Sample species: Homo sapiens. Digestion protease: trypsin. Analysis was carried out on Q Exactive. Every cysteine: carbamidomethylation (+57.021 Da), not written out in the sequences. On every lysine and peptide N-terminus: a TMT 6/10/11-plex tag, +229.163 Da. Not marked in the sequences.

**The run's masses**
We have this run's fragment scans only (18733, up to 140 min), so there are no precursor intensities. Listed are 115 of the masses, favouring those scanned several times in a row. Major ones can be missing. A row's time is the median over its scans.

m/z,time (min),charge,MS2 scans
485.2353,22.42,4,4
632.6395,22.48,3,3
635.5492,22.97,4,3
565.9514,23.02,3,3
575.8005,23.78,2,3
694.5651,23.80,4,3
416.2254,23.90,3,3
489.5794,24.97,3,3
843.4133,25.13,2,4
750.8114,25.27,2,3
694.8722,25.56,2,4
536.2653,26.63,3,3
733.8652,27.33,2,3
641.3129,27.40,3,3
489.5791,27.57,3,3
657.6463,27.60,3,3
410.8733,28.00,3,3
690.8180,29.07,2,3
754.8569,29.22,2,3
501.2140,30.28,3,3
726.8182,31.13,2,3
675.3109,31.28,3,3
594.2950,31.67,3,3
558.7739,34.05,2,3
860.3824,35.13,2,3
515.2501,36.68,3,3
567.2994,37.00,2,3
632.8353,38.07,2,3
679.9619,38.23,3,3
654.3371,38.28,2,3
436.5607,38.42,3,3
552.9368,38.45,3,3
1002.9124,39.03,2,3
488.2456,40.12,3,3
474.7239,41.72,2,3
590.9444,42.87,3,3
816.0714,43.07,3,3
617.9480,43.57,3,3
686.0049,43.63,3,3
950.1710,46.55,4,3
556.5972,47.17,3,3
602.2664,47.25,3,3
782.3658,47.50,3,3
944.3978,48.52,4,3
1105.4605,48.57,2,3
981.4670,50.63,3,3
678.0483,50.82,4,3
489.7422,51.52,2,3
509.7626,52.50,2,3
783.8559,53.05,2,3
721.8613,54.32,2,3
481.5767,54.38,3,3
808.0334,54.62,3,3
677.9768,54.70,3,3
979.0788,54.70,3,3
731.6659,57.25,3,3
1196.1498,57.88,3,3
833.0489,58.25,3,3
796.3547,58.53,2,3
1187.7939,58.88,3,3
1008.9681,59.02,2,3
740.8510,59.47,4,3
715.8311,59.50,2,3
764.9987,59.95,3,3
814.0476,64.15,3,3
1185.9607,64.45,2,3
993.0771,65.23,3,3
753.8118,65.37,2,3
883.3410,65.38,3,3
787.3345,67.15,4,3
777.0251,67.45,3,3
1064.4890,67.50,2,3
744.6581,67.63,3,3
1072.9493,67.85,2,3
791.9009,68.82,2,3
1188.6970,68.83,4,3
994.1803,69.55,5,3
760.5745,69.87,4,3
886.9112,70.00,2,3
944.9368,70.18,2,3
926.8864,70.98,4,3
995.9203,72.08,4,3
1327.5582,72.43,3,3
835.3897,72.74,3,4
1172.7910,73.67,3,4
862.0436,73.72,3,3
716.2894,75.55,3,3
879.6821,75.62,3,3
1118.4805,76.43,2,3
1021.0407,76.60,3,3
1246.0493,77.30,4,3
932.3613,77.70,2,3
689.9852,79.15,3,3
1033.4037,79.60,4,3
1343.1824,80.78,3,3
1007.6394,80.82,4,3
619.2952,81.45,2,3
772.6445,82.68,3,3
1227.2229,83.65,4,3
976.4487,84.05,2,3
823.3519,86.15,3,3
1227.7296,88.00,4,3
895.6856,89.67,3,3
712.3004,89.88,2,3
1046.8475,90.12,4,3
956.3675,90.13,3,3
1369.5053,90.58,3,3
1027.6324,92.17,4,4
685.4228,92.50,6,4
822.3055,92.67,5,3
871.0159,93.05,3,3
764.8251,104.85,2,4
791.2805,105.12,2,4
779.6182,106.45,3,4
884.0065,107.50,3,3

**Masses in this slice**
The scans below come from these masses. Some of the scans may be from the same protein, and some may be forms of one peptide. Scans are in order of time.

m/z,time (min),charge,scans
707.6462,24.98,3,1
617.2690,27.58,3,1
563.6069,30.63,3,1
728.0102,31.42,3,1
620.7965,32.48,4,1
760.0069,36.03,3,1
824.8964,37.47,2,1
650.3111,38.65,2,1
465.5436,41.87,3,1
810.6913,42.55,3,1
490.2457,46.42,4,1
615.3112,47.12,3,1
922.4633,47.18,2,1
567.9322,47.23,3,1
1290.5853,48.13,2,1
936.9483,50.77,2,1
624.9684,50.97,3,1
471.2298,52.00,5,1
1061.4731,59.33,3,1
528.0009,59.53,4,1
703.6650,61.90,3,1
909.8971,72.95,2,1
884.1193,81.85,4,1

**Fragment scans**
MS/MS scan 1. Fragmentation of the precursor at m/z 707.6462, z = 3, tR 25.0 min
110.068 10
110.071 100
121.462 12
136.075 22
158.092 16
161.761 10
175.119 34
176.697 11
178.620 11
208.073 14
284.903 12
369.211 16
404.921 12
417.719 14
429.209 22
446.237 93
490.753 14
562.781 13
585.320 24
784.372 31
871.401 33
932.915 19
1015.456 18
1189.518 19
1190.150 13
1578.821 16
Best candidate: N(deam)RT(ph)YSSSGSSGGSHPSSR
ID confidence: 35%
Also possible: NRTYS(ph)SSGSSGGSHPSSR selected as M+1 [25%]; NRT(ph)YSSSGSSGGSHPSSR selected as M+1 [15%]; NRTYSSS(ph)GSSGGSHPSSR selected as M+1 [5%]; other [20%]
From: Abl interactor 2 (ABI2, Q9NYB9)
Interpreted peaks (top candidate):
110.068 10 n/a
110.071 100 immonium H
121.462 12 n/a
136.075 22 immonium Y
158.092 16 y1-NH3
161.761 10 n/a
175.119 34 y1
176.697 11 n/a
178.620 11 n/a
208.073 14 n/a
284.903 12 n/a
369.211 16 n/a
404.921 12 n/a
417.719 14 b5-H3PO4++
429.209 22 y4-NH3
446.237 93 y4
490.753 14 n/a
562.781 13 n/a
585.320 24 n/a
784.372 31 y8
871.401 33 y9
932.915 19 n/a
1015.456 18 y11
1189.518 19 y13
1190.150 13 n/a
1578.821 16 n/a

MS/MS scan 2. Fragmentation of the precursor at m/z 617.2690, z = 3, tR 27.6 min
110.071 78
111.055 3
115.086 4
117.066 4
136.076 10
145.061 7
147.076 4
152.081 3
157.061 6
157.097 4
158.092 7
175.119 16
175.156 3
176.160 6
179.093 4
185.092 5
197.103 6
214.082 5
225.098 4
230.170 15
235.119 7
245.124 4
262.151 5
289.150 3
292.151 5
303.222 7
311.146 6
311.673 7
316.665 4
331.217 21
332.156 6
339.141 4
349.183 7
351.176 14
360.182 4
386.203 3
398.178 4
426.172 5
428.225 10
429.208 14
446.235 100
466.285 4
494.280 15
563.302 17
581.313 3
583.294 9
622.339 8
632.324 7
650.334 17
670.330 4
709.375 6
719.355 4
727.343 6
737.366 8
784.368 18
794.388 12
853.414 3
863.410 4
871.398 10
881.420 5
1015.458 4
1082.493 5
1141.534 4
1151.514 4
Best candidate: TYSS(ph)SGSSGGSHPSSR
ID confidence: 45%
Also possible: TYSSS(ph)GSSGGSHPSSR [40%]; TYS(ph)SSGSSGGSHPSSR [10%]
Same sequence; the site is what is uncertain.
From: Abl interactor 2 (ABI2, Q9NYB9)
Interpreted peaks (top candidate):
110.071 78 immonium H
111.055 3 n/a
115.086 4 n/a
117.066 4 SG-CO internal
136.076 10 immonium Y
145.061 7 SG internal
147.076 4 n/a
152.081 3 n/a
157.061 6 n/a
157.097 4 PS-CO internal
158.092 7 y1-NH3
175.119 16 y1
175.156 3 n/a
176.160 6 n/a
179.093 4 n/a
185.092 5 PS internal
197.103 6 SH-CO internal
214.082 5 n/a
225.098 4 SH internal
230.170 15 intact tag
235.119 7 HP internal
245.124 4 y2-NH3
262.151 5 y2
289.150 3 n/a
292.151 5 y5++
303.222 7 a1
311.146 6 n/a
311.673 7 n/a
316.665 4 n/a
331.217 21 b1
332.156 6 y3-NH3
339.141 4 GGSH internal
349.183 7 y3
351.176 14 n/a
360.182 4 n/a
386.203 3 n/a
398.178 4 n/a
426.172 5 n/a
428.225 10 y4-H2O
429.208 14 y4-NH3
446.235 100 y4
466.285 4 a2
494.280 15 b2
563.302 17 b3-H2O
581.313 3 b3
583.294 9 y5
622.339 8 n/a
632.324 7 n/a
650.334 17 b4-H3PO4
670.330 4 y6
709.375 6 n/a
719.355 4 n/a
727.343 6 y7
737.366 8 b5-H3PO4
784.368 18 y8
794.388 12 b6-H3PO4
853.414 3 n/a
863.410 4 n/a
871.398 10 y9
881.420 5 b7-H3PO4
1015.458 4 y11
1082.493 5 b10-H3PO4
1141.534 4 n/a
1151.514 4 n/a

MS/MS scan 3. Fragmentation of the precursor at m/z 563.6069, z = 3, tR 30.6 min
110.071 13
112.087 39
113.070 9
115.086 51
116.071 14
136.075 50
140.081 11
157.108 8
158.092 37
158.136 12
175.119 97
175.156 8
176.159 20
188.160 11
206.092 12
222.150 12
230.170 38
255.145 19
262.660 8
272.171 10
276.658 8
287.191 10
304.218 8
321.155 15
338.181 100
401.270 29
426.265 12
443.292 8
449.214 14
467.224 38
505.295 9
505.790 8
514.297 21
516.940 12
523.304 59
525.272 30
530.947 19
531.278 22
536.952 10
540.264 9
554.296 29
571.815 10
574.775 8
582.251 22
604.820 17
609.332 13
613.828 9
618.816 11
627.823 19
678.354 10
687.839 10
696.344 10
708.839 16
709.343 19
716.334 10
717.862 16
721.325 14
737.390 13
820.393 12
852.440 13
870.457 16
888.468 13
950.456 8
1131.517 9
Best candidate: GRS(ph)GGQVRDEYR
ID confidence: 99%
From: Nuclear cap-binding protein subunit 2 (NCBP2, P52298)
Interpreted peaks:
110.071 13 n/a
112.087 39 immonium R-NH3
113.070 9 n/a
115.086 51 n/a
116.071 14 n/a
136.075 50 immonium Y
140.081 11 n/a
157.108 8 y1-H2O
158.092 37 y1-NH3
158.136 12 n/a
175.119 97 y1
175.156 8 n/a
176.159 20 n/a
188.160 11 n/a
206.092 12 n/a
222.150 12 b2++
230.170 38 intact tag
255.145 19 n/a
262.660 8 n/a
272.171 10 n/a
276.658 8 n/a
287.191 10 b1
304.218 8 n/a
321.155 15 y2-NH3
338.181 100 y2
401.270 29 n/a
426.265 12 b2-NH3
443.292 8 b2
449.214 14 y3-H2O
467.224 38 y3
505.295 9 b8-H3PO4++
505.790 8 n/a
514.297 21 n/a
516.940 12 n/a
523.304 59 n/a
525.272 30 n/a
530.947 19 p-H3PO4+++
531.278 22 p-H3PO4+++ isotope
536.952 10 n/a
540.264 9 y9++
554.296 29 n/a
571.815 10 n/a
574.775 8 y10-H3PO4++
582.251 22 y4
604.820 17 n/a
609.332 13 n/a
613.828 9 n/a
618.816 11 n/a
627.823 19 n/a
678.354 10 n/a
687.839 10 n/a
696.344 10 n/a
708.839 16 n/a
709.343 19 n/a
716.334 10 n/a
717.862 16 n/a
721.325 14 y5-NH3
737.390 13 n/a
820.393 12 y6-NH3
852.440 13 n/a
870.457 16 n/a
888.468 13 n/a
950.456 8 n/a
1131.517 9 n/a

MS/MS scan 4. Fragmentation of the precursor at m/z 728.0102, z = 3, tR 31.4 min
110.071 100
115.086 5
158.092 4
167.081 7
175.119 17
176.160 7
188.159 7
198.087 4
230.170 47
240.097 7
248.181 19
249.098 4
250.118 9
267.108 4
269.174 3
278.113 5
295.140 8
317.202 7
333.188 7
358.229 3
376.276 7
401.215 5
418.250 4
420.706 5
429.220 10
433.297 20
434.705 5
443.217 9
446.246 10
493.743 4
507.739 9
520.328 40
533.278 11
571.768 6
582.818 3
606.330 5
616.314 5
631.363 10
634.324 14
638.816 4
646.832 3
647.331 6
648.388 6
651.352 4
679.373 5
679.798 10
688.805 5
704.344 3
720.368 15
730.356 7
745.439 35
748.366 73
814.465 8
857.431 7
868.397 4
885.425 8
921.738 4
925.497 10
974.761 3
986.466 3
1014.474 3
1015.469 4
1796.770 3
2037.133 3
Best candidate: SESTNHEQQS(ph)PQSGK
ID confidence: 99%
From: Ubiquitin carboxyl-terminal hydrolase 8 (USP8, P40818)
Interpreted peaks:
110.071 100 immonium H
115.086 5 n/a
158.092 4 n/a
167.081 7 n/a
175.119 17 n/a
176.160 7 n/a
188.159 7 n/a
198.087 4 n/a
230.170 47 intact tag
240.097 7 n/a
248.181 19 n/a
249.098 4 HE-H2O internal
250.118 9 n/a
267.108 4 HE internal
269.174 3 n/a
278.113 5 n/a
295.140 8 n/a
317.202 7 b1
333.188 7 n/a
358.229 3 n/a
376.276 7 y1
401.215 5 n/a
418.250 4 a2
420.706 5 n/a
429.220 10 n/a
433.297 20 y2
434.705 5 b6-NH3++
443.217 9 b6++
446.246 10 b2
493.743 4 n/a
507.739 9 b7++
520.328 40 y3
533.278 11 b3
571.768 6 b8++
582.818 3 n/a
606.330 5 a4
616.314 5 b4-H2O
631.363 10 y4-NH3
634.324 14 b4
638.816 4 n/a
646.832 3 n/a
647.331 6 n/a
648.388 6 y4
651.352 4 n/a
679.373 5 n/a
679.798 10 n/a
688.805 5 n/a
704.344 3 n/a
720.368 15 a5
730.356 7 b5-H2O
745.439 35 y5
748.366 73 b5
814.465 8 y6-H3PO4
857.431 7 a6
868.397 4 b6-NH3
885.425 8 b6
921.738 4 n/a
925.497 10 n/a
974.761 3 n/a
986.466 3 n/a
1014.474 3 b7
1015.469 4 b7 isotope
1796.770 3 n/a
2037.133 3 n/a

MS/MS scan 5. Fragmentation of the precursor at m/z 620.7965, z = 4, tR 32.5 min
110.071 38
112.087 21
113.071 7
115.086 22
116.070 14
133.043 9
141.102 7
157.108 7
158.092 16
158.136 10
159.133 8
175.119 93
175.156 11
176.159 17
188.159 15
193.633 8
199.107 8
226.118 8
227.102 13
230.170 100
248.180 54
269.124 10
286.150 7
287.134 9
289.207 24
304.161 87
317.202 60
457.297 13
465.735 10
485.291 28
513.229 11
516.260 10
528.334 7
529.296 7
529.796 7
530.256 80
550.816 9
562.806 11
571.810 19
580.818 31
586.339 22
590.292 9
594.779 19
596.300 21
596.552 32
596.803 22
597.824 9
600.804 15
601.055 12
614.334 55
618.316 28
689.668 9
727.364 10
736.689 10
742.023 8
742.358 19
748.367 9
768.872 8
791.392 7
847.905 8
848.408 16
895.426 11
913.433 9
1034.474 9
Best candidate: SPAECREEHSKT(ph)PEER
ID confidence: 80%
Also possible: SPAECREEHS(ph)KTPEER [20%]
Same sequence; the site is what is uncertain.
From: 182 kDa tankyrase-1-binding protein (TNKS1BP1, Q9C0C2)
Interpreted peaks (top candidate):
110.071 38 immonium H
112.087 21 immonium R-NH3
113.071 7 n/a
115.086 22 n/a
116.070 14 n/a
133.043 9 immonium C(cam)
141.102 7 n/a
157.108 7 y1-H2O
158.092 16 y1-NH3
158.136 10 n/a
159.133 8 n/a
175.119 93 y1
175.156 11 n/a
176.159 17 n/a
188.159 15 n/a
193.633 8 n/a
199.107 8 PE-CO internal
226.118 8 n/a
227.102 13 PE internal
230.170 100 intact tag
248.180 54 n/a
269.124 10 n/a
286.150 7 y2-H2O
287.134 9 y2-NH3
289.207 24 a1
304.161 87 y2
317.202 60 b1
457.297 13 a3
465.735 10 b6++
485.291 28 b3
513.229 11 y4-NH3
516.260 10 n/a
528.334 7 n/a
529.296 7 y7-H3PO4++
529.796 7 y7-H3PO4++ isotope
530.256 80 y4
550.816 9 n/a
562.806 11 n/a
571.810 19 n/a
580.818 31 n/a
586.339 22 a4
590.292 9 n/a
594.779 19 b8++
596.300 21 p-H3PO4++++
596.552 32 p-H3PO4++++ isotope
596.803 22 p-H3PO4++++ 2nd isotope
597.824 9 y8-H3PO4++
600.804 15 n/a
601.055 12 n/a
614.334 55 b4
618.316 28 n/a
689.668 9 n/a
727.364 10 n/a
736.689 10 n/a
742.023 8 n/a
742.358 19 n/a
748.367 9 n/a
768.872 8 n/a
791.392 7 n/a
847.905 8 n/a
848.408 16 n/a
895.426 11 n/a
913.433 9 b6-NH3
1034.474 9 n/a

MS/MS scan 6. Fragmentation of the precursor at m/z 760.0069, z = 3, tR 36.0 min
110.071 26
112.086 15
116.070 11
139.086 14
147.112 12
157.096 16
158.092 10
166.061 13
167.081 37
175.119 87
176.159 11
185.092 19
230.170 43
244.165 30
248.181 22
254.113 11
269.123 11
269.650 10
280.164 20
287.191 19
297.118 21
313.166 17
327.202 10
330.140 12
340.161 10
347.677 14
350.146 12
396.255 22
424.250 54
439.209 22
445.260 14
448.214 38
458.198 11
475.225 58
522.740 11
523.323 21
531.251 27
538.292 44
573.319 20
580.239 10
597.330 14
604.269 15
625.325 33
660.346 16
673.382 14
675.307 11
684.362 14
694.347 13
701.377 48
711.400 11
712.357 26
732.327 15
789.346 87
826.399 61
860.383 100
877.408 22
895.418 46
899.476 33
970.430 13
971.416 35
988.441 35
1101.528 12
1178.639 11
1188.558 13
Best candidate: GHNSSNS(ph)PSLQAGGAEGAGDR
ID confidence: 98%
From: Isoform 6 of Ankyrin repeat and KH domain-containing protein 1 (ANKHD1, Q8IWZ3-6)
Interpreted peaks:
110.071 26 immonium H
112.086 15 immonium R-NH3
116.070 11 n/a
139.086 14 n/a
147.112 12 n/a
157.096 16 PS-CO internal
158.092 10 y1-NH3
166.061 13 n/a
167.081 37 PS-H2O internal
175.119 87 y1
176.159 11 n/a
185.092 19 PS internal
230.170 43 intact tag
244.165 30 n/a
248.181 22 n/a
254.113 11 n/a
269.123 11 n/a
269.650 10 b3++
280.164 20 n/a
287.191 19 b1
297.118 21 n/a
313.166 17 b4++
327.202 10 n/a
330.140 12 y3-NH3
340.161 10 n/a
347.677 14 b5-H2O++
350.146 12 n/a
396.255 22 a2
424.250 54 b2
439.209 22 n/a
445.260 14 n/a
448.214 38 b7-H3PO4++
458.198 11 y5-NH3
475.225 58 y5
522.740 11 n/a
523.323 21 n/a
531.251 27 n/a
538.292 44 b3
573.319 20 n/a
580.239 10 b9-H2O++
597.330 14 a4
604.269 15 y6
625.325 33 b4
660.346 16 n/a
673.382 14 n/a
675.307 11 y7
684.362 14 a5
694.347 13 b5-H2O
701.377 48 n/a
711.400 11 n/a
712.357 26 b5
732.327 15 y8
789.346 87 y9
826.399 61 b6
860.383 100 y10
877.408 22 n/a
895.418 46 b7-H3PO4
899.476 33 n/a
970.430 13 y11-H2O
971.416 35 y11-NH3
988.441 35 y11
1101.528 12 y12
1178.639 11 n/a
1188.558 13 y13

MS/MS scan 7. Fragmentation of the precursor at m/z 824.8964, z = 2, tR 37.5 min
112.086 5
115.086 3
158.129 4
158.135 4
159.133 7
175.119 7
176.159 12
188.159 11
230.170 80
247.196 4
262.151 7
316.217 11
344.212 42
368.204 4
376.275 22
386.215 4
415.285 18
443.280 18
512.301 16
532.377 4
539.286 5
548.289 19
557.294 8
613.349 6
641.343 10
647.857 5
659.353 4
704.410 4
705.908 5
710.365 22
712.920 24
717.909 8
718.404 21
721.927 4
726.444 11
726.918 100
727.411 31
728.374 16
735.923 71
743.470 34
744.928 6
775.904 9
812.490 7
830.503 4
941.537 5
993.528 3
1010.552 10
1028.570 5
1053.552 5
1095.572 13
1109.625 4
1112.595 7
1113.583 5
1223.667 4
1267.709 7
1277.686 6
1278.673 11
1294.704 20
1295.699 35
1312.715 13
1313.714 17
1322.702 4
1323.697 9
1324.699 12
Best candidate: NVS(ph)ES(ph)PNRK
ID confidence: 99%
From: Peptidyl-prolyl cis-trans isomerase G (PPIG, Q13427)
Interpreted peaks:
112.086 5 immonium R-NH3
115.086 3 n/a
158.129 4 n/a
158.135 4 n/a
159.133 7 n/a
175.119 7 n/a
176.159 12 n/a
188.159 11 n/a
230.170 80 intact tag
247.196 4 n/a
262.151 7 n/a
316.217 11 a1
344.212 42 b1
368.204 4 PNR internal
376.275 22 y1
386.215 4 n/a
415.285 18 a2
443.280 18 b2
512.301 16 b3-H3PO4
532.377 4 y2
539.286 5 n/a
548.289 19 n/a
557.294 8 n/a
613.349 6 n/a
641.343 10 b4-H3PO4
647.857 5 n/a
659.353 4 n/a
704.410 4 n/a
705.908 5 n/a
710.365 22 n/a
712.920 24 n/a
717.909 8 n/a
718.404 21 n/a
721.927 4 n/a
726.444 11 y4-NH3
726.918 100 n/a
727.411 31 n/a
728.374 16 n/a
735.923 71 n/a
743.470 34 y4
744.928 6 n/a
775.904 9 p-H3PO4++
812.490 7 y5-H3PO4
830.503 4 n/a
941.537 5 y6-H3PO4
993.528 3 n/a
1010.552 10 n/a
1028.570 5 n/a
1053.552 5 n/a
1095.572 13 n/a
1109.625 4 n/a
1112.595 7 n/a
1113.583 5 n/a
1223.667 4 n/a
1267.709 7 n/a
1277.686 6 n/a
1278.673 11 n/a
1294.704 20 n/a
1295.699 35 n/a
1312.715 13 n/a
1313.714 17 n/a
1322.702 4 n/a
1323.697 9 n/a
1324.699 12 n/a

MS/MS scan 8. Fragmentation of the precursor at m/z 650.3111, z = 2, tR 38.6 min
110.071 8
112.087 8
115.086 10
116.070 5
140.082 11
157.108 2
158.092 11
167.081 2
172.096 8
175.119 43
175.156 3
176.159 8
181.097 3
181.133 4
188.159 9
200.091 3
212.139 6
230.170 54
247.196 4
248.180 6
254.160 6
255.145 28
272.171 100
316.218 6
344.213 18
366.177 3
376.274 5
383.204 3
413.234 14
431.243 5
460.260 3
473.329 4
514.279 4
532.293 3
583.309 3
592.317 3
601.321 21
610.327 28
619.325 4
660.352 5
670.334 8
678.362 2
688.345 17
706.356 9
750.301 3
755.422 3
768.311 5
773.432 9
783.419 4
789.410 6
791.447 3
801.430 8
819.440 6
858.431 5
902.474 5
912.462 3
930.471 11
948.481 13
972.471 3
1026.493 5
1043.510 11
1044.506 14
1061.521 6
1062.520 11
Best candidate: NSTSS(ph)IEPR
ID confidence: 85%
Also possible: NSTS(ph)SIEPR [10%]; NS(ph)TSSIEPR [5%]
Same sequence; the site is what is uncertain.
From: Isoform 3 of Mitogen-activated protein kinase kinase kinase kinase 4 (MAP4K4, O95819-3) (or a close relative)
Interpreted peaks (top candidate):
110.071 8 n/a
112.087 8 immonium R-NH3
115.086 10 n/a
116.070 5 n/a
140.082 11 n/a
157.108 2 y1-H2O
158.092 11 y1-NH3
167.081 2 n/a
172.096 8 n/a
175.119 43 y1
175.156 3 n/a
176.159 8 n/a
181.097 3 n/a
181.133 4 n/a
188.159 9 n/a
200.091 3 n/a
212.139 6 n/a
230.170 54 intact tag
247.196 4 n/a
248.180 6 n/a
254.160 6 y2-H2O
255.145 28 y2-NH3
272.171 100 y2
316.218 6 a1
344.213 18 b1
366.177 3 n/a
376.274 5 n/a
383.204 3 y3-H2O
413.234 14 b2-H2O
431.243 5 b2
460.260 3 n/a
473.329 4 n/a
514.279 4 b3-H2O
532.293 3 b3
583.309 3 n/a
592.317 3 n/a
601.321 21 p-H3PO4++
610.327 28 n/a
619.325 4 b4
660.352 5 n/a
670.334 8 n/a
678.362 2 n/a
688.345 17 b5-H3PO4
706.356 9 n/a
750.301 3 n/a
755.422 3 n/a
768.311 5 b5-H2O
773.432 9 n/a
783.419 4 n/a
789.410 6 n/a
791.447 3 n/a
801.430 8 b6-H3PO4
819.440 6 n/a
858.431 5 y8-H3PO4
902.474 5 n/a
912.462 3 n/a
930.471 11 b7-H3PO4
948.481 13 n/a
972.471 3 n/a
1026.493 5 n/a
1043.510 11 n/a
1044.506 14 n/a
1061.521 6 n/a
1062.520 11 n/a

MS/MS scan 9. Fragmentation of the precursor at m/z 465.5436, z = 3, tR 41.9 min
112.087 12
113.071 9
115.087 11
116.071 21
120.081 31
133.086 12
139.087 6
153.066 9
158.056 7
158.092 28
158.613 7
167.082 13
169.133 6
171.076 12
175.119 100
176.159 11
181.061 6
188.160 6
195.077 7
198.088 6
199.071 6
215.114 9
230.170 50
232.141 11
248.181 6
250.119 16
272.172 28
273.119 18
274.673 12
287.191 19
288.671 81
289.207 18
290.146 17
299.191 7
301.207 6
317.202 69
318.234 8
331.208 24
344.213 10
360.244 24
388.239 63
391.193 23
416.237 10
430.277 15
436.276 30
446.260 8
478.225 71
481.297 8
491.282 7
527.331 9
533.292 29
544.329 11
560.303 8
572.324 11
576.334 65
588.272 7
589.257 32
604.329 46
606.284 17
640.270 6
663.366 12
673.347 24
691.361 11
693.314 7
Best candidate: SFS(ph)ASQSTDR
ID confidence: 95%
From: Zinc finger and BTB domain-containing protein 21 (ZBTB21, Q9ULJ3)
Interpreted peaks:
112.087 12 immonium R-NH3
113.071 9 n/a
115.087 11 n/a
116.071 21 n/a
120.081 31 immonium F
133.086 12 n/a
139.087 6 n/a
153.066 9 n/a
158.056 7 n/a
158.092 28 y1-NH3
158.613 7 n/a
167.082 13 n/a
169.133 6 n/a
171.076 12 n/a
175.119 100 y1
176.159 11 n/a
181.061 6 n/a
188.160 6 n/a
195.077 7 n/a
198.088 6 n/a
199.071 6 n/a
215.114 9 n/a
230.170 50 intact tag
232.141 11 n/a
248.181 6 n/a
250.119 16 n/a
272.172 28 n/a
273.119 18 y2-NH3
274.673 12 n/a
287.191 19 n/a
288.671 81 n/a
289.207 18 a1
290.146 17 y2
299.191 7 n/a
301.207 6 n/a
317.202 69 b1
318.234 8 n/a
331.208 24 n/a
344.213 10 n/a
360.244 24 n/a
388.239 63 n/a
391.193 23 y3
416.237 10 n/a
430.277 15 n/a
436.276 30 a2
446.260 8 b2-H2O
478.225 71 y4
481.297 8 n/a
491.282 7 n/a
527.331 9 n/a
533.292 29 b3-H3PO4
544.329 11 n/a
560.303 8 n/a
572.324 11 n/a
576.334 65 n/a
588.272 7 y5-H2O
589.257 32 y5-NH3
604.329 46 b4-H3PO4
606.284 17 y5
640.270 6 n/a
663.366 12 n/a
673.347 24 n/a
691.361 11 b5-H3PO4
693.314 7 y6

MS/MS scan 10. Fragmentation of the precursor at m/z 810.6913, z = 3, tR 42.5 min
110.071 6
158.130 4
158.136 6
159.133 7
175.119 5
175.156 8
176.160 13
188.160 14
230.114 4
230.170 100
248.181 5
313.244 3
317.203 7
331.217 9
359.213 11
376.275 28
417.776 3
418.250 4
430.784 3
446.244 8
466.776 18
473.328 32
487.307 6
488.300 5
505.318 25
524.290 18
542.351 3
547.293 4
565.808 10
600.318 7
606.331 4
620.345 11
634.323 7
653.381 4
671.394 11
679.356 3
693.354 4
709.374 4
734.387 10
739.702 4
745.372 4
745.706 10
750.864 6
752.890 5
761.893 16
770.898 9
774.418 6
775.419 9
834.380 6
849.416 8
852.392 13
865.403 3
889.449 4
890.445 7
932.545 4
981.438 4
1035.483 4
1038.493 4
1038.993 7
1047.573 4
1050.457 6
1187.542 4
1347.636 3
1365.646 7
Best candidate: EKTDDT(ph)S(ph)GEDNDEK
ID confidence: 99%
From: Nuclear receptor corepressor 2 (NCOR2, Q9Y618)
Interpreted peaks:
110.071 6 n/a
158.130 4 n/a
158.136 6 n/a
159.133 7 n/a
175.119 5 n/a
175.156 8 n/a
176.160 13 n/a
188.160 14 n/a
230.114 4 n/a
230.170 100 intact tag
248.181 5 n/a
313.244 3 n/a
317.203 7 n/a
331.217 9 a1
359.213 11 b1
376.275 28 y1
417.776 3 n/a
418.250 4 n/a
430.784 3 n/a
446.244 8 n/a
466.776 18 b4++
473.328 32 n/a
487.307 6 y2-H2O
488.300 5 n/a
505.318 25 y2
524.290 18 b5++
542.351 3 n/a
547.293 4 n/a
565.808 10 b6-H3PO4++
600.318 7 n/a
606.331 4 n/a
620.345 11 y3
634.323 7 n/a
653.381 4 n/a
671.394 11 n/a
679.356 3 n/a
693.354 4 n/a
709.374 4 n/a
734.387 10 y4
739.702 4 n/a
745.372 4 n/a
745.706 10 n/a
750.864 6 n/a
752.890 5 n/a
761.893 16 n/a
770.898 9 n/a
774.418 6 n/a
775.419 9 n/a
834.380 6 n/a
849.416 8 y5
852.392 13 n/a
865.403 3 n/a
889.449 4 n/a
890.445 7 n/a
932.545 4 b4
981.438 4 n/a
1035.483 4 y7
1038.493 4 n/a
1038.993 7 n/a
1047.573 4 b5
1050.457 6 n/a
1187.542 4 n/a
1347.636 3 n/a
1365.646 7 n/a

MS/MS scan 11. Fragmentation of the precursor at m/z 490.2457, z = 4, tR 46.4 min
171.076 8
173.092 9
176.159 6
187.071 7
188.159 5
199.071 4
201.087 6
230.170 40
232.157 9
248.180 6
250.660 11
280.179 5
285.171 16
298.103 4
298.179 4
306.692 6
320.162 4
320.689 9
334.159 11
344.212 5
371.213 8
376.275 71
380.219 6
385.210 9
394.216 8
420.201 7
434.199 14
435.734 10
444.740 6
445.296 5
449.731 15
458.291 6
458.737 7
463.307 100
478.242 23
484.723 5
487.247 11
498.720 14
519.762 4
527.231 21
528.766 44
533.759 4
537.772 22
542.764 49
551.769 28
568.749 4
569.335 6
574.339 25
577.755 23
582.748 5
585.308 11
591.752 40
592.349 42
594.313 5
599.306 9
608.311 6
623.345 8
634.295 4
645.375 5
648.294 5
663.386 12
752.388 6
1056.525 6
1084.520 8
Best candidate: NRS(ph)AEEGELAESK
ID confidence: 99%
From: 182 kDa tankyrase-1-binding protein (TNKS1BP1, Q9C0C2)
Interpreted peaks:
171.076 8 n/a
173.092 9 AE-CO internal
176.159 6 n/a
187.071 7 EG internal
188.159 5 n/a
199.071 4 n/a
201.087 6 AE internal
230.170 40 intact tag
232.157 9 y2++
248.180 6 n/a
250.660 11 b2++
280.179 5 n/a
285.171 16 b3-H3PO4++
298.103 4 n/a
298.179 4 n/a
306.692 6 n/a
320.162 4 n/a
320.689 9 b4-H3PO4++
334.159 11 b3++
344.212 5 b1
371.213 8 n/a
376.275 71 y1
380.219 6 n/a
385.210 9 b5-H3PO4++
394.216 8 n/a
420.201 7 n/a
434.199 14 b5++
435.734 10 n/a
444.740 6 n/a
445.296 5 y2-H2O
449.731 15 b6-H3PO4++
458.291 6 n/a
458.737 7 n/a
463.307 100 y2
478.242 23 b7-H3PO4++
484.723 5 n/a
487.247 11 n/a
498.720 14 b6++
519.762 4 n/a
527.231 21 b7++
528.766 44 n/a
533.759 4 n/a
537.772 22 n/a
542.764 49 b8-H3PO4++
551.769 28 n/a
568.749 4 n/a
569.335 6 b3-H3PO4
574.339 25 y3-H2O
577.755 23 n/a
582.748 5 b8-H2O++
585.308 11 n/a
591.752 40 b8++
592.349 42 y3
594.313 5 n/a
599.306 9 b9-H3PO4++
608.311 6 n/a
623.345 8 n/a
634.295 4 n/a
645.375 5 y4-H2O
648.294 5 b9++
663.386 12 y4
752.388 6 n/a
1056.525 6 n/a
1084.520 8 b8-H3PO4

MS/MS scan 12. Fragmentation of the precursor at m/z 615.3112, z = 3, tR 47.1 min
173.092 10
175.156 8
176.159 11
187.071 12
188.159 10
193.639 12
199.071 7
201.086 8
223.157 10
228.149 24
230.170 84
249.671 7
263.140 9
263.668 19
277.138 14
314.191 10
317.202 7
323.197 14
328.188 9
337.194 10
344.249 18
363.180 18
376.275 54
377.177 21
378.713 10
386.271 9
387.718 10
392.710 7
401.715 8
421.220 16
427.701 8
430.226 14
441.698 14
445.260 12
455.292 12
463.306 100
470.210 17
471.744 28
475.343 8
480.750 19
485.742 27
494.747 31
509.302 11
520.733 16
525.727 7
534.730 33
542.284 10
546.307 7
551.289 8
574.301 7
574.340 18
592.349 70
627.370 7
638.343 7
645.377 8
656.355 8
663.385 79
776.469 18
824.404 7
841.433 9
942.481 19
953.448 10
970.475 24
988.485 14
Against scan 11, this peptide measures about 114.04 Da lighter. Shared peaks include that scan's y1, y2, y3 and y4. Moved by the same mass, divided by the ion's charge: that scan's b2++ to 193.64 (b1++ here), b3++ to 277.14 (b2++ here), b5++ to 377.18 (b4++ here), b6++ to 441.70 (b5++ here), b7++ to 470.21 (b6++ here).
Best candidate: RS(ph)AEEGELAESK
ID confidence: 99%
From: 182 kDa tankyrase-1-binding protein (TNKS1BP1, Q9C0C2)
Interpreted peaks:
173.092 10 AE-CO internal
175.156 8 n/a
176.159 11 n/a
187.071 12 EG internal
188.159 10 n/a
193.639 12 b1++
199.071 7 n/a
201.086 8 AE internal
223.157 10 n/a
228.149 24 b2-H3PO4++
230.170 84 intact tag
249.671 7 n/a
263.140 9 n/a
263.668 19 b3-H3PO4++
277.138 14 b2++
314.191 10 n/a
317.202 7 n/a
323.197 14 n/a
328.188 9 b4-H3PO4++
337.194 10 n/a
344.249 18 n/a
363.180 18 n/a
376.275 54 y1
377.177 21 b4++
378.713 10 n/a
386.271 9 b1
387.718 10 n/a
392.710 7 b5-H3PO4++
401.715 8 n/a
421.220 16 b6-H3PO4++
427.701 8 n/a
430.226 14 n/a
441.698 14 b5++
445.260 12 n/a
455.292 12 b2-H3PO4
463.306 100 y2
470.210 17 b6++
471.744 28 n/a
475.343 8 n/a
480.750 19 n/a
485.742 27 b7-H3PO4++
494.747 31 n/a
509.302 11 n/a
520.733 16 n/a
525.727 7 b7-H2O++
534.730 33 b7++
542.284 10 b8-H3PO4++
546.307 7 n/a
551.289 8 n/a
574.301 7 n/a
574.340 18 y3-H2O
592.349 70 y3
627.370 7 n/a
638.343 7 n/a
645.377 8 y4-H2O
656.355 8 n/a
663.385 79 y4
776.469 18 y5
824.404 7 n/a
841.433 9 b6-H3PO4
942.481 19 n/a
953.448 10 n/a
970.475 24 b7-H3PO4
988.485 14 n/a

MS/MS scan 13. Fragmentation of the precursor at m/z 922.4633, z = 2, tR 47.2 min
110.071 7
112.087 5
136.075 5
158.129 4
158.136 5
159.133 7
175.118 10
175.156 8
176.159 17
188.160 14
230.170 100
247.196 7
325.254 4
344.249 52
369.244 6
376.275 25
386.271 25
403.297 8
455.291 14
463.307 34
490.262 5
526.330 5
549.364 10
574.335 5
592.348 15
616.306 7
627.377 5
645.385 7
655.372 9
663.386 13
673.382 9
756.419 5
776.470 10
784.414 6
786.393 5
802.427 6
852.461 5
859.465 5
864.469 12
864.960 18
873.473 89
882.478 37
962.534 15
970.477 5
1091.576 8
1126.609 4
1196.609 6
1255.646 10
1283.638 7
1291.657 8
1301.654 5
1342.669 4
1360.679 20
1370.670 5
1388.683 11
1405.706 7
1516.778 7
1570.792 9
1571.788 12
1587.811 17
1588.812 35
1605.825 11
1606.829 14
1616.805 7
Same neutral mass as scan 12, at another charge and at about the same time. Recurring here: scan 12's b1, y1, y2, y3, y4 and y5.
Best candidate: RS(ph)AEEGELAESK
ID confidence: 99%
From: 182 kDa tankyrase-1-binding protein (TNKS1BP1, Q9C0C2)
Interpreted peaks:
110.071 7 n/a
112.087 5 immonium R-NH3
136.075 5 n/a
158.129 4 n/a
158.136 5 n/a
159.133 7 n/a
175.118 10 n/a
175.156 8 n/a
176.159 17 n/a
188.160 14 n/a
230.170 100 intact tag
247.196 7 n/a
325.254 4 n/a
344.249 52 n/a
369.244 6 n/a
376.275 25 y1
386.271 25 b1
403.297 8 n/a
455.291 14 b2-H3PO4
463.307 34 y2
490.262 5 n/a
526.330 5 b3-H3PO4
549.364 10 n/a
574.335 5 y3-H2O
592.348 15 y3
616.306 7 n/a
627.377 5 n/a
645.385 7 n/a
655.372 9 b4-H3PO4
663.386 13 y4
673.382 9 n/a
756.419 5 n/a
776.470 10 y5
784.414 6 b5-H3PO4
786.393 5 n/a
802.427 6 n/a
852.461 5 n/a
859.465 5 n/a
864.469 12 n/a
864.960 18 n/a
873.473 89 p-H3PO4++
882.478 37 n/a
962.534 15 y7
970.477 5 b7-H3PO4
1091.576 8 y8
1126.609 4 n/a
1196.609 6 n/a
1255.646 10 n/a
1283.638 7 b10-H3PO4
1291.657 8 y10
1301.654 5 n/a
1342.669 4 n/a
1360.679 20 y11-H3PO4
1370.670 5 b11-H3PO4
1388.683 11 n/a
1405.706 7 n/a
1516.778 7 n/a
1570.792 9 n/a
1571.788 12 n/a
1587.811 17 n/a
1588.812 35 n/a
1605.825 11 n/a
1606.829 14 n/a
1616.805 7 n/a

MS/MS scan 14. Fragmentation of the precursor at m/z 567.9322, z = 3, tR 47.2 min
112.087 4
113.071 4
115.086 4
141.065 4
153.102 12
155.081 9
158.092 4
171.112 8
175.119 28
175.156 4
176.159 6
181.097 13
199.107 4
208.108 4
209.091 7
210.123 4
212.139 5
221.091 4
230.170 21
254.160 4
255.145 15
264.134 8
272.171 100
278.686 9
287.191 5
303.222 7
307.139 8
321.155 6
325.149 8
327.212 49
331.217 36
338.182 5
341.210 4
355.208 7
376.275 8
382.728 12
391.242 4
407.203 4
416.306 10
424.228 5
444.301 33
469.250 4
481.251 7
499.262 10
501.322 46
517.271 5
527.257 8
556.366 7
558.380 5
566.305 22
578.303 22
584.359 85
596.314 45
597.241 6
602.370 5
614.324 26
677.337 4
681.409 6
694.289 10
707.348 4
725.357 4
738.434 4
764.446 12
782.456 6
Best candidate: TLGT(ph)PTQPGST(ph)PR
ID confidence: 55%
Also possible: TLGTPT(ph)QPGST(ph)PR [40%]
Same sequence; the site is what is uncertain.
From: Nucleoporin NUP35 (NUP35, Q8NFH5)
Interpreted peaks (top candidate):
112.087 4 immonium R-NH3
113.071 4 n/a
115.086 4 n/a
141.065 4 n/a
153.102 12 n/a
155.081 9 PG internal
158.092 4 y1-NH3
171.112 8 LG internal
175.119 28 y1
175.156 4 n/a
176.159 6 n/a
181.097 13 PT-H2O internal
199.107 4 PT internal
208.108 4 n/a
209.091 7 n/a
210.123 4 n/a
212.139 5 n/a
221.091 4 n/a
230.170 21 intact tag
254.160 4 y2-H2O
255.145 15 y2-NH3
264.134 8 n/a
272.171 100 y2
278.686 9 n/a
287.191 5 n/a
303.222 7 a1
307.139 8 n/a
321.155 6 n/a
325.149 8 n/a
327.212 49 n/a
331.217 36 b1
338.182 5 n/a
341.210 4 n/a
355.208 7 y3-H3PO4
376.275 8 n/a
382.728 12 n/a
391.242 4 n/a
407.203 4 n/a
416.306 10 a2
424.228 5 n/a
444.301 33 b2
469.250 4 n/a
481.251 7 n/a
499.262 10 y5-H3PO4
501.322 46 b3
517.271 5 n/a
527.257 8 n/a
556.366 7 n/a
558.380 5 n/a
566.305 22 n/a
578.303 22 n/a
584.359 85 b4-H3PO4
596.314 45 y6-H3PO4
597.241 6 y5
602.370 5 n/a
614.324 26 n/a
677.337 4 n/a
681.409 6 b5-H3PO4
694.289 10 y6
707.348 4 n/a
725.357 4 n/a
738.434 4 n/a
764.446 12 n/a
782.456 6 b6-H3PO4

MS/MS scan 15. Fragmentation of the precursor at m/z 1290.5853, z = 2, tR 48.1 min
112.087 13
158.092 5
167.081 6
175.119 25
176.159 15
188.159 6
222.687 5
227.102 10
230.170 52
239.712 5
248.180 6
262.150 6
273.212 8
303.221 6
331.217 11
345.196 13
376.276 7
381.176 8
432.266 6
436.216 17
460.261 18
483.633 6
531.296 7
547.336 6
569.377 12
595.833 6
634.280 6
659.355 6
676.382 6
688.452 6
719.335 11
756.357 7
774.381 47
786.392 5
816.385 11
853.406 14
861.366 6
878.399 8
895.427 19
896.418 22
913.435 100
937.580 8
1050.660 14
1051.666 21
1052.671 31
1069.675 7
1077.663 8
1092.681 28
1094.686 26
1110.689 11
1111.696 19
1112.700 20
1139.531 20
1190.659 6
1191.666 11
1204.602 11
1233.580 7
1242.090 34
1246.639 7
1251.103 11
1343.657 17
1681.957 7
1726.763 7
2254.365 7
Best candidate: TEAQDLCRAS(ph)PEPPGPESSSR
ID confidence: 99%
From: 182 kDa tankyrase-1-binding protein (TNKS1BP1, Q9C0C2)
Interpreted peaks:
112.087 13 immonium R-NH3
158.092 5 y1-NH3
167.081 6 n/a
175.119 25 y1
176.159 15 n/a
188.159 6 n/a
222.687 5 n/a
227.102 10 n/a
230.170 52 intact tag
239.712 5 n/a
248.180 6 n/a
262.150 6 y2
273.212 8 n/a
303.221 6 a1
331.217 11 b1
345.196 13 n/a
376.276 7 n/a
381.176 8 EPPG internal
432.266 6 a2
436.216 17 y4
460.261 18 b2
483.633 6 n/a
531.296 7 b3
547.336 6 n/a
569.377 12 n/a
595.833 6 n/a
634.280 6 n/a
659.355 6 b4
676.382 6 n/a
688.452 6 n/a
719.335 11 y7
756.357 7 n/a
774.381 47 b5
786.392 5 n/a
816.385 11 y8
853.406 14 n/a
861.366 6 n/a
878.399 8 n/a
895.427 19 y9-H2O
896.418 22 y9-NH3
913.435 100 y9
937.580 8 n/a
1050.660 14 n/a
1051.666 21 n/a
1052.671 31 n/a
1069.675 7 n/a
1077.663 8 n/a
1092.681 28 n/a
1094.686 26 n/a
1110.689 11 n/a
1111.696 19 n/a
1112.700 20 n/a
1139.531 20 y11
1190.659 6 n/a
1191.666 11 n/a
1204.602 11 n/a
1233.580 7 n/a
1242.090 34 n/a
1246.639 7 n/a
1251.103 11 n/a
1343.657 17 b10-H3PO4
1681.957 7 n/a
1726.763 7 n/a
2254.365 7 n/a

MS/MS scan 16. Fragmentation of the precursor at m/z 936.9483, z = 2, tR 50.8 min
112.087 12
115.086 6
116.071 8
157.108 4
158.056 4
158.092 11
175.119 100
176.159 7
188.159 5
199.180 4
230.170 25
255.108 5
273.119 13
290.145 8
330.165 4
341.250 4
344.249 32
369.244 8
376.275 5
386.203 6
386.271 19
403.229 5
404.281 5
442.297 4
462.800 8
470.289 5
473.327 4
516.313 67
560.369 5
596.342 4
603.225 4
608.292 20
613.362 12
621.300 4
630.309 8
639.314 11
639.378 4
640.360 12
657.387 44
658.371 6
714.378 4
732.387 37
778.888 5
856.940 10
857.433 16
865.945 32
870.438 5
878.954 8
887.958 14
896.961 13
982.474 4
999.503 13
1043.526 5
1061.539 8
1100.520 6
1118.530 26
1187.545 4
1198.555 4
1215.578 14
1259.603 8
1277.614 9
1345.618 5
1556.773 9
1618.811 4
Best candidate: RTTS(ph)PSSDTDLLDR
ID confidence: 90%
From: PHD finger protein 12 (PHF12, Q96QT6)
Interpreted peaks:
112.087 12 immonium R-NH3
115.086 6 n/a
116.071 8 n/a
157.108 4 y1-H2O
158.056 4 n/a
158.092 11 y1-NH3
175.119 100 y1
176.159 7 n/a
188.159 5 n/a
199.180 4 n/a
230.170 25 intact tag
255.108 5 n/a
273.119 13 y2-NH3
290.145 8 y2
330.165 4 TDL internal
341.250 4 n/a
344.249 32 n/a
369.244 8 n/a
376.275 5 n/a
386.203 6 y3-NH3
386.271 19 b1
403.229 5 y3
404.281 5 n/a
442.297 4 n/a
462.800 8 n/a
470.289 5 b2-NH3
473.327 4 n/a
516.313 67 y4
560.369 5 a3
596.342 4 n/a
603.225 4 PSSDTD internal
608.292 20 n/a
613.362 12 n/a
621.300 4 n/a
630.309 8 b10-H3PO4++
639.314 11 n/a
639.378 4 n/a
640.360 12 n/a
657.387 44 b4-H3PO4
658.371 6 n/a
714.378 4 y6-H2O
732.387 37 y6
778.888 5 n/a
856.940 10 n/a
857.433 16 n/a
865.945 32 n/a
870.438 5 n/a
878.954 8 n/a
887.958 14 p-H3PO4++
896.961 13 n/a
982.474 4 n/a
999.503 13 n/a
1043.526 5 b8-H3PO4
1061.539 8 n/a
1100.520 6 y10-H2O
1118.530 26 y10
1187.545 4 y11-H3PO4
1198.555 4 n/a
1215.578 14 n/a
1259.603 8 b10-H3PO4
1277.614 9 n/a
1345.618 5 n/a
1556.773 9 n/a
1618.811 4 n/a

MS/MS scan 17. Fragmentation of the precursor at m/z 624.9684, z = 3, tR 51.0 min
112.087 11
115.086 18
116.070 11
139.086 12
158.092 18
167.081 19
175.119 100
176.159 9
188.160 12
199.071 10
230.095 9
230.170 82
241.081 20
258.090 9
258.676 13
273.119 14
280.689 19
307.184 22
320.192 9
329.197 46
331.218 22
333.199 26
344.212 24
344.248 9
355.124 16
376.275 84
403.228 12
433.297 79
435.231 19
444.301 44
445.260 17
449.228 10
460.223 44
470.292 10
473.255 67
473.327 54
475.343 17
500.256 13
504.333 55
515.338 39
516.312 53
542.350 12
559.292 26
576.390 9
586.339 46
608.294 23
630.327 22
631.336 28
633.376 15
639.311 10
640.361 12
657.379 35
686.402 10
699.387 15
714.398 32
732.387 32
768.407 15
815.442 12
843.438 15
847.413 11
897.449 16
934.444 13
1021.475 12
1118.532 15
Same neutral mass as scan 16, at another charge and at about the same time. The peaks in common include scan 16's y1, y3, y4, y6 and y10.
Best candidate: RTTS(ph)PSSDTDLLDR
ID confidence: 85%
Also possible: RTT(ph)SPSSDTDLLDR [10%]
Same sequence; the site is what is uncertain.
From: PHD finger protein 12 (PHF12, Q96QT6)
Interpreted peaks (top candidate):
112.087 11 immonium R-NH3
115.086 18 n/a
116.070 11 n/a
139.086 12 n/a
158.092 18 y1-NH3
167.081 19 n/a
175.119 100 y1
176.159 9 n/a
188.160 12 n/a
199.071 10 n/a
230.095 9 n/a
230.170 82 intact tag
241.081 20 n/a
258.090 9 n/a
258.676 13 n/a
273.119 14 y2-NH3
280.689 19 n/a
307.184 22 n/a
320.192 9 n/a
329.197 46 b4-H3PO4++
331.218 22 n/a
333.199 26 n/a
344.212 24 n/a
344.248 9 n/a
355.124 16 n/a
376.275 84 n/a
403.228 12 y3
433.297 79 n/a
435.231 19 n/a
444.301 44 n/a
445.260 17 n/a
449.228 10 n/a
460.223 44 n/a
470.292 10 b2-NH3
473.255 67 n/a
473.327 54 n/a
475.343 17 n/a
500.256 13 n/a
504.333 55 n/a
515.338 39 n/a
516.312 53 y4
542.350 12 n/a
559.292 26 n/a
576.390 9 n/a
586.339 46 n/a
608.294 23 n/a
630.327 22 n/a
631.336 28 y5
633.376 15 n/a
639.311 10 n/a
640.361 12 n/a
657.379 35 b4-H3PO4
686.402 10 n/a
699.387 15 n/a
714.398 32 n/a
732.387 32 y6
768.407 15 n/a
815.442 12 n/a
843.438 15 n/a
847.413 11 y7
897.449 16 n/a
934.444 13 y8
1021.475 12 y9
1118.532 15 y10

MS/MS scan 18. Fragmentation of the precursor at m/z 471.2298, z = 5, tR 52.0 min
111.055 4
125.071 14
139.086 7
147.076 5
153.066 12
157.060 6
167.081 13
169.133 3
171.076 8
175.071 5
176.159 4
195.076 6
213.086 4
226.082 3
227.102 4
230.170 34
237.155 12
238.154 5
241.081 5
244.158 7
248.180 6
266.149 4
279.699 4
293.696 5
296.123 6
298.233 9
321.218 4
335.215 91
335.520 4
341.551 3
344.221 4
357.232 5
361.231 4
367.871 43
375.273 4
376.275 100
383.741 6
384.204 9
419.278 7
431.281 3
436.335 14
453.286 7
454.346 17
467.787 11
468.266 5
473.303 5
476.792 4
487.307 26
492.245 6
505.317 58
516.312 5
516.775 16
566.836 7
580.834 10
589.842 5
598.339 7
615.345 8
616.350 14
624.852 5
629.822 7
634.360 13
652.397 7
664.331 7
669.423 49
Best candidate: SRLT(ph)PVS(ph)PESSSTEEK
ID confidence: 95%
From: Sequestosome-1 (SQSTM1, Q13501)
Interpreted peaks:
111.055 4 n/a
125.071 14 n/a
139.086 7 n/a
147.076 5 SS-CO internal
153.066 12 n/a
157.060 6 SS-H2O internal
167.081 13 n/a
169.133 3 n/a
171.076 8 n/a
175.071 5 SS internal
176.159 4 n/a
195.076 6 n/a
213.086 4 n/a
226.082 3 n/a
227.102 4 PE internal
230.170 34 intact tag
237.155 12 b2++
238.154 5 n/a
241.081 5 n/a
244.158 7 y2-H2O++
248.180 6 n/a
266.149 4 n/a
279.699 4 n/a
293.696 5 b3++
296.123 6 n/a
298.233 9 n/a
321.218 4 n/a
335.215 91 b4-H3PO4++
335.520 4 n/a
341.551 3 n/a
344.221 4 n/a
357.232 5 n/a
361.231 4 n/a
367.871 43 n/a
375.273 4 n/a
376.275 100 y1
383.741 6 b5-H3PO4++
384.204 9 b4++
419.278 7 n/a
431.281 3 n/a
436.335 14 n/a
453.286 7 n/a
454.346 17 n/a
467.787 11 n/a
468.266 5 n/a
473.303 5 b2
476.792 4 n/a
487.307 26 y2-H2O
492.245 6 n/a
505.317 58 y2
516.312 5 n/a
516.775 16 b7-H3PO4++
566.836 7 n/a
580.834 10 n/a
589.842 5 n/a
598.339 7 n/a
615.345 8 n/a
616.350 14 y3-H2O
624.852 5 n/a
629.822 7 b9-H3PO4++
634.360 13 y3
652.397 7 n/a
664.331 7 n/a
669.423 49 b4-H3PO4

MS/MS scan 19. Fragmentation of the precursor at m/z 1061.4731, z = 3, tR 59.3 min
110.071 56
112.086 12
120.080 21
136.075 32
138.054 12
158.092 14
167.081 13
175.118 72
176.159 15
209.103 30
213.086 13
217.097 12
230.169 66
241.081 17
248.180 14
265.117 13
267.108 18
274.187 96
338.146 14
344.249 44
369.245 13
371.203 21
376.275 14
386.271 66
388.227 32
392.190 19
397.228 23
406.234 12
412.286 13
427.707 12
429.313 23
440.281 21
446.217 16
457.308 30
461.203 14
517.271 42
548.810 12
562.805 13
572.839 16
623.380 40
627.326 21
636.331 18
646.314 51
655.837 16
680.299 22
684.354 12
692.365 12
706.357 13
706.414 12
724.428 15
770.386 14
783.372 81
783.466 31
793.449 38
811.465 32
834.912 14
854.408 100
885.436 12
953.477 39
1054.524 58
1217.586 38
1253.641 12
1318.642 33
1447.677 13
Best candidate: RAPSTS(ph)PSFEGT(ph)QETYTVAHEENVR
ID confidence: 40%
Also possible: RAPS(ph)TSPSFEGT(ph)QETYTVAHEENVR [25%]; RAPST(ph)SPSFEGT(ph)QETYTVAHEENVR [10%]; RAPSTS(ph)PS(ph)FEGTQETYTVAHEENVR [5%]; other [20%]
Same sequence; the site is what is uncertain.
From: MAPK regulated corepressor interacting protein 2 (MCRIP2, Q9BUT9)
Interpreted peaks (top candidate):
110.071 56 immonium H
112.086 12 immonium R-NH3
120.080 21 immonium F
136.075 32 immonium Y
138.054 12 n/a
158.092 14 y1-NH3
167.081 13 n/a
175.118 72 y1
176.159 15 n/a
209.103 30 AH internal
213.086 13 n/a
217.097 12 n/a
230.169 66 intact tag
241.081 17 n/a
248.180 14 n/a
265.117 13 TY internal
267.108 18 HE internal
274.187 96 y2
338.146 14 AHE internal
344.249 44 n/a
369.245 13 n/a
371.203 21 y3-NH3
376.275 14 n/a
386.271 66 b1
388.227 32 y3
392.190 19 y6++
397.228 23 n/a
406.234 12 b6-H3PO4++
412.286 13 n/a
427.707 12 y7++
429.313 23 a2
440.281 21 b2-NH3
446.217 16 b6-H2O++
457.308 30 b2
461.203 14 PSFE internal
517.271 42 y4
548.810 12 n/a
562.805 13 n/a
572.839 16 n/a
623.380 40 b4-H2O
627.326 21 n/a
636.331 18 b10-H3PO4++
646.314 51 y5
655.837 16 n/a
680.299 22 n/a
684.354 12 n/a
692.365 12 n/a
706.357 13 n/a
706.414 12 n/a
724.428 15 b5-H2O
770.386 14 n/a
783.372 81 y6
783.466 31 n/a
793.449 38 n/a
811.465 32 b6-H3PO4
834.912 14 n/a
854.408 100 y7
885.436 12 n/a
953.477 39 y8
1054.524 58 y9
1217.586 38 y10
1253.641 12 n/a
1318.642 33 y11
1447.677 13 y12

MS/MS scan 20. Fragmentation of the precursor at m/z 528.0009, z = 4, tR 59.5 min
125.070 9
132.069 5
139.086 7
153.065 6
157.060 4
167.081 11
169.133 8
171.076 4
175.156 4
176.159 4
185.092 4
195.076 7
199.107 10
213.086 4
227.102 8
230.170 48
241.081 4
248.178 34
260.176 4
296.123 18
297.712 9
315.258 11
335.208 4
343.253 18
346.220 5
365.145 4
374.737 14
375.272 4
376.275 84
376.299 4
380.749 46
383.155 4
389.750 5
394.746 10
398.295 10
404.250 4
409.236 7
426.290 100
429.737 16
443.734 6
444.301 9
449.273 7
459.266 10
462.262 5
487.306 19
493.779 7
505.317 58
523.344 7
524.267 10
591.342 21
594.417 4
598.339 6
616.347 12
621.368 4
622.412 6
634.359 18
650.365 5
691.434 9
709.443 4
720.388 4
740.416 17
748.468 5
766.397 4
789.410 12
Against scan 18, the neutral mass is about 243.14 Da lighter. The peaks in common include scan 18's y1, y2 and y3.
Best candidate: LT(ph)PVS(ph)PESSSTEEK
ID confidence: 85%
Also possible: other [15%]
From: Sequestosome-1 (SQSTM1, Q13501)
Interpreted peaks:
125.070 9 n/a
132.069 5 n/a
139.086 7 n/a
153.065 6 n/a
157.060 4 n/a
167.081 11 n/a
169.133 8 n/a
171.076 4 n/a
175.156 4 n/a
176.159 4 n/a
185.092 4 n/a
195.076 7 n/a
199.107 10 PE-CO internal
213.086 4 n/a
227.102 8 PE internal
230.170 48 intact tag
241.081 4 n/a
248.178 34 n/a
260.176 4 n/a
296.123 18 n/a
297.712 9 n/a
315.258 11 a1
335.208 4 n/a
343.253 18 b1
346.220 5 n/a
365.145 4 n/a
374.737 14 n/a
375.272 4 n/a
376.275 84 y1
376.299 4 n/a
380.749 46 n/a
383.155 4 n/a
389.750 5 n/a
394.746 10 n/a
398.295 10 n/a
404.250 4 n/a
409.236 7 n/a
426.290 100 b2-H3PO4
429.737 16 n/a
443.734 6 n/a
444.301 9 n/a
449.273 7 n/a
459.266 10 n/a
462.262 5 n/a
487.306 19 y2-H2O
493.779 7 n/a
505.317 58 y2
523.344 7 b3-H3PO4
524.267 10 b2
591.342 21 n/a
594.417 4 n/a
598.339 6 n/a
616.347 12 y3-H2O
621.368 4 n/a
622.412 6 b4-H3PO4
634.359 18 y3
650.365 5 n/a
691.434 9 n/a
709.443 4 n/a
720.388 4 b4
740.416 17 n/a
748.468 5 n/a
766.397 4 n/a
789.410 12 b5-H3PO4

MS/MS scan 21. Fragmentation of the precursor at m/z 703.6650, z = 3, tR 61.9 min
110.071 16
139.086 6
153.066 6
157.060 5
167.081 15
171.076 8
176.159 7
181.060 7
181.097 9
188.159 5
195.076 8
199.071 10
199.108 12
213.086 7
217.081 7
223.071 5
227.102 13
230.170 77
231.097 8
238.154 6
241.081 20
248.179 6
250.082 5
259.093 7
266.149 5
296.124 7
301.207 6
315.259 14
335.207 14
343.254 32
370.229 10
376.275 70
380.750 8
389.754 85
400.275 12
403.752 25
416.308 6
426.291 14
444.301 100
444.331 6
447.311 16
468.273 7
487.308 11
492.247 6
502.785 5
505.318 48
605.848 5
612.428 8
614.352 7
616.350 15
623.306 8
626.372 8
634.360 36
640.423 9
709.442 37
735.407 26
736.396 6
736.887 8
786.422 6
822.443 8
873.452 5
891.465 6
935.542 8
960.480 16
Same neutral mass as scan 20, in a different charge state, but 2 min later. A modification may sit on another residue here, which would move the fragments between the two sites. The peaks in common include that scan's b1, y1, y2 and y3.
Best candidate: LTPVS(ph)PESS(ph)STEEK
ID confidence: 60%
Also possible: LTPVS(ph)PES(ph)SSTEEK [30%]; LTPVS(ph)PESSS(ph)TEEK [5%]
Same sequence; the site is what is uncertain.
From: Sequestosome-1 (SQSTM1, Q13501)
Interpreted peaks (top candidate):
110.071 16 n/a
139.086 6 n/a
153.066 6 n/a
157.060 5 n/a
167.081 15 n/a
171.076 8 n/a
176.159 7 n/a
181.060 7 n/a
181.097 9 TP-H2O internal
188.159 5 n/a
195.076 8 n/a
199.071 10 ES-H2O internal
199.108 12 TP internal
213.086 7 TE-H2O internal
217.081 7 ES internal
223.071 5 n/a
227.102 13 PE internal
230.170 77 intact tag
231.097 8 TE internal
238.154 6 n/a
241.081 20 EE-H2O internal
248.179 6 n/a
250.082 5 n/a
259.093 7 EE internal
266.149 5 n/a
296.124 7 n/a
301.207 6 n/a
315.259 14 a1
335.207 14 n/a
343.254 32 b1
370.229 10 n/a
376.275 70 y1
380.750 8 n/a
389.754 85 n/a
400.275 12 n/a
403.752 25 n/a
416.308 6 a2
426.291 14 b2-H2O
444.301 100 b2
444.331 6 n/a
447.311 16 n/a
468.273 7 n/a
487.308 11 y2-H2O
492.247 6 n/a
502.785 5 n/a
505.318 48 y2
605.848 5 n/a
612.428 8 a4
614.352 7 n/a
616.350 15 y3-H2O
623.306 8 n/a
626.372 8 n/a
634.360 36 y3
640.423 9 b4
709.442 37 b5-H3PO4
735.407 26 y4
736.396 6 n/a
736.887 8 n/a
786.422 6 n/a
822.443 8 y5
873.452 5 n/a
891.465 6 y6-H3PO4
935.542 8 b7-H3PO4
960.480 16 n/a

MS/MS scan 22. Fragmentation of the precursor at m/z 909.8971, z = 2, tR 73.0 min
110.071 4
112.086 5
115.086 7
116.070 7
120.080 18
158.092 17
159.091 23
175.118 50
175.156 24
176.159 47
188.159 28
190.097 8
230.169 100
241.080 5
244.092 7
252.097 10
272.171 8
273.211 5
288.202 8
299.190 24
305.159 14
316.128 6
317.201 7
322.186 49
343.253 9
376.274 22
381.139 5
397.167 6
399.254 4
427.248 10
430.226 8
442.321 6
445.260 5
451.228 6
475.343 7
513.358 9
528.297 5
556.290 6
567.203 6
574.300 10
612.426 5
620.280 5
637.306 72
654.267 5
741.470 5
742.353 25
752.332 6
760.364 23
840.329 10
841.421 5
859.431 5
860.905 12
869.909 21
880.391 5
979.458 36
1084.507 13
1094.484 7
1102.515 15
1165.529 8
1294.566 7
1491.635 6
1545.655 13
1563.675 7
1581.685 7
Best candidate: S(ph)QEADVQDWEFR
ID confidence: 99%
From: 182 kDa tankyrase-1-binding protein (TNKS1BP1, Q9C0C2)
Interpreted peaks:
110.071 4 n/a
112.086 5 immonium R-NH3
115.086 7 n/a
116.070 7 n/a
120.080 18 immonium F
158.092 17 y1-NH3
159.091 23 immonium W
175.118 50 y1
175.156 24 n/a
176.159 47 n/a
188.159 28 n/a
190.097 8 n/a
230.169 100 intact tag
241.080 5 n/a
244.092 7 QD internal
252.097 10 n/a
272.171 8 n/a
273.211 5 n/a
288.202 8 n/a
299.190 24 n/a
305.159 14 y2-NH3
316.128 6 WE internal
317.201 7 n/a
322.186 49 y2
343.253 9 n/a
376.274 22 n/a
381.139 5 n/a
397.167 6 b1
399.254 4 n/a
427.248 10 b2-H3PO4
430.226 8 n/a
442.321 6 n/a
445.260 5 n/a
451.228 6 y3
475.343 7 n/a
513.358 9 n/a
528.297 5 n/a
556.290 6 b3-H3PO4
567.203 6 n/a
574.300 10 n/a
612.426 5 n/a
620.280 5 y4-NH3
637.306 72 y4
654.267 5 b3
741.470 5 n/a
742.353 25 b5-H3PO4
752.332 6 y5
760.364 23 n/a
840.329 10 b5
841.421 5 b6-H3PO4
859.431 5 n/a
860.905 12 p-H3PO4++
869.909 21 n/a
880.391 5 y6
979.458 36 y7
1084.507 13 b8-H3PO4
1094.484 7 y8
1102.515 15 n/a
1165.529 8 y9
1294.566 7 y10
1491.635 6 n/a
1545.655 13 n/a
1563.675 7 n/a
1581.685 7 n/a

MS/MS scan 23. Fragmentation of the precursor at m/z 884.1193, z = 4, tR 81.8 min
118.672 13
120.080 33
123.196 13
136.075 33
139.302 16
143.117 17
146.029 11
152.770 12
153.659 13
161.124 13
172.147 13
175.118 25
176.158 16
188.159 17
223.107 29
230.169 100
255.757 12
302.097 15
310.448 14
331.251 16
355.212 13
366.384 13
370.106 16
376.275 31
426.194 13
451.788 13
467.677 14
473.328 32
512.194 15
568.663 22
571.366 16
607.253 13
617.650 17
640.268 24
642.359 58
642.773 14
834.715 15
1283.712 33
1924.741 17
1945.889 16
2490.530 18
Best candidate: not identified

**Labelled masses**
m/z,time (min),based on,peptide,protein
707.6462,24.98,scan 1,N(deam)RT(ph)YSSSGSSGGSHPSSR (modification uncertain),ABI2
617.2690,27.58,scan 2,TYSS(ph)SGSSGGSHPSSR (site uncertain),ABI2
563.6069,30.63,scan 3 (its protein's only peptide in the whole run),GRS(ph)GGQVRDEYR,NCBP2 (rests on one peptide)
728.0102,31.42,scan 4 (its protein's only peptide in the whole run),SESTNHEQQS(ph)PQSGK,USP8 (rests on one peptide)
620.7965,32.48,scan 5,SPAECREEHSKT(ph)PEER (site uncertain),TNKS1BP1
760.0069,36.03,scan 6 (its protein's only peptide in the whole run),GHNSSNS(ph)PSLQAGGAEGAGDR,ANKHD1 (rests on one peptide)
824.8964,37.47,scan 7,NVS(ph)ES(ph)PNRK,PPIG
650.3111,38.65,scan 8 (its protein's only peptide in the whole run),NSTSS(ph)IEPR (site uncertain),MAP4K4 (or a close relative) (rests on one peptide)
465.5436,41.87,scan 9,SFS(ph)ASQSTDR,ZBTB21
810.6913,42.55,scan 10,EKTDDT(ph)S(ph)GEDNDEK,NCOR2
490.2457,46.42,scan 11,NRS(ph)AEEGELAESK,TNKS1BP1
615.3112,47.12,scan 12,RS(ph)AEEGELAESK,TNKS1BP1
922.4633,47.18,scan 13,RS(ph)AEEGELAESK,TNKS1BP1
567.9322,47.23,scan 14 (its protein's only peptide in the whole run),TLGT(ph)PTQPGST(ph)PR (site uncertain),NUP35 (rests on one peptide)
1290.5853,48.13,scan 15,TEAQDLCRAS(ph)PEPPGPESSSR,TNKS1BP1
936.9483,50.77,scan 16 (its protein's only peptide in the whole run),RTTS(ph)PSSDTDLLDR,PHF12 (rests on one peptide)
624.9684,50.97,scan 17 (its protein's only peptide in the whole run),RTTS(ph)PSSDTDLLDR (site uncertain),PHF12 (rests on one peptide)
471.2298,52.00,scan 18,SRLT(ph)PVS(ph)PESSSTEEK,SQSTM1
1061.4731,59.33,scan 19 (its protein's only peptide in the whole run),RAPSTS(ph)PSFEGT(ph)QETYTVAHEENVR (site uncertain),MCRIP2 (rests on one peptide)
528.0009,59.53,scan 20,LT(ph)PVS(ph)PESSSTEEK,SQSTM1
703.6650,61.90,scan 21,LTPVS(ph)PESS(ph)STEEK (site uncertain),SQSTM1
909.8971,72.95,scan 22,S(ph)QEADVQDWEFR,TNKS1BP1
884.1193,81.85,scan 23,not assigned,-

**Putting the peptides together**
- Scans 1 and 2: 2 peptides of Abl interactor 2 (ABI2, Q9NYB9). These scans cover residues 238-255 of its 513 residues.
- Scans 5, 11, 12, 13, 15 and 22: 5 peptides of 182 kDa tankyrase-1-binding protein (TNKS1BP1, Q9C0C2). These scans cover residues 228-243, 663-683, 836-847 and 1664-1676 of its 1729 residues.
- Scans 18, 20 and 21: 2 peptides of Sequestosome-1 (SQSTM1, Q13501). These scans cover residues 266-281 of its 440 residues.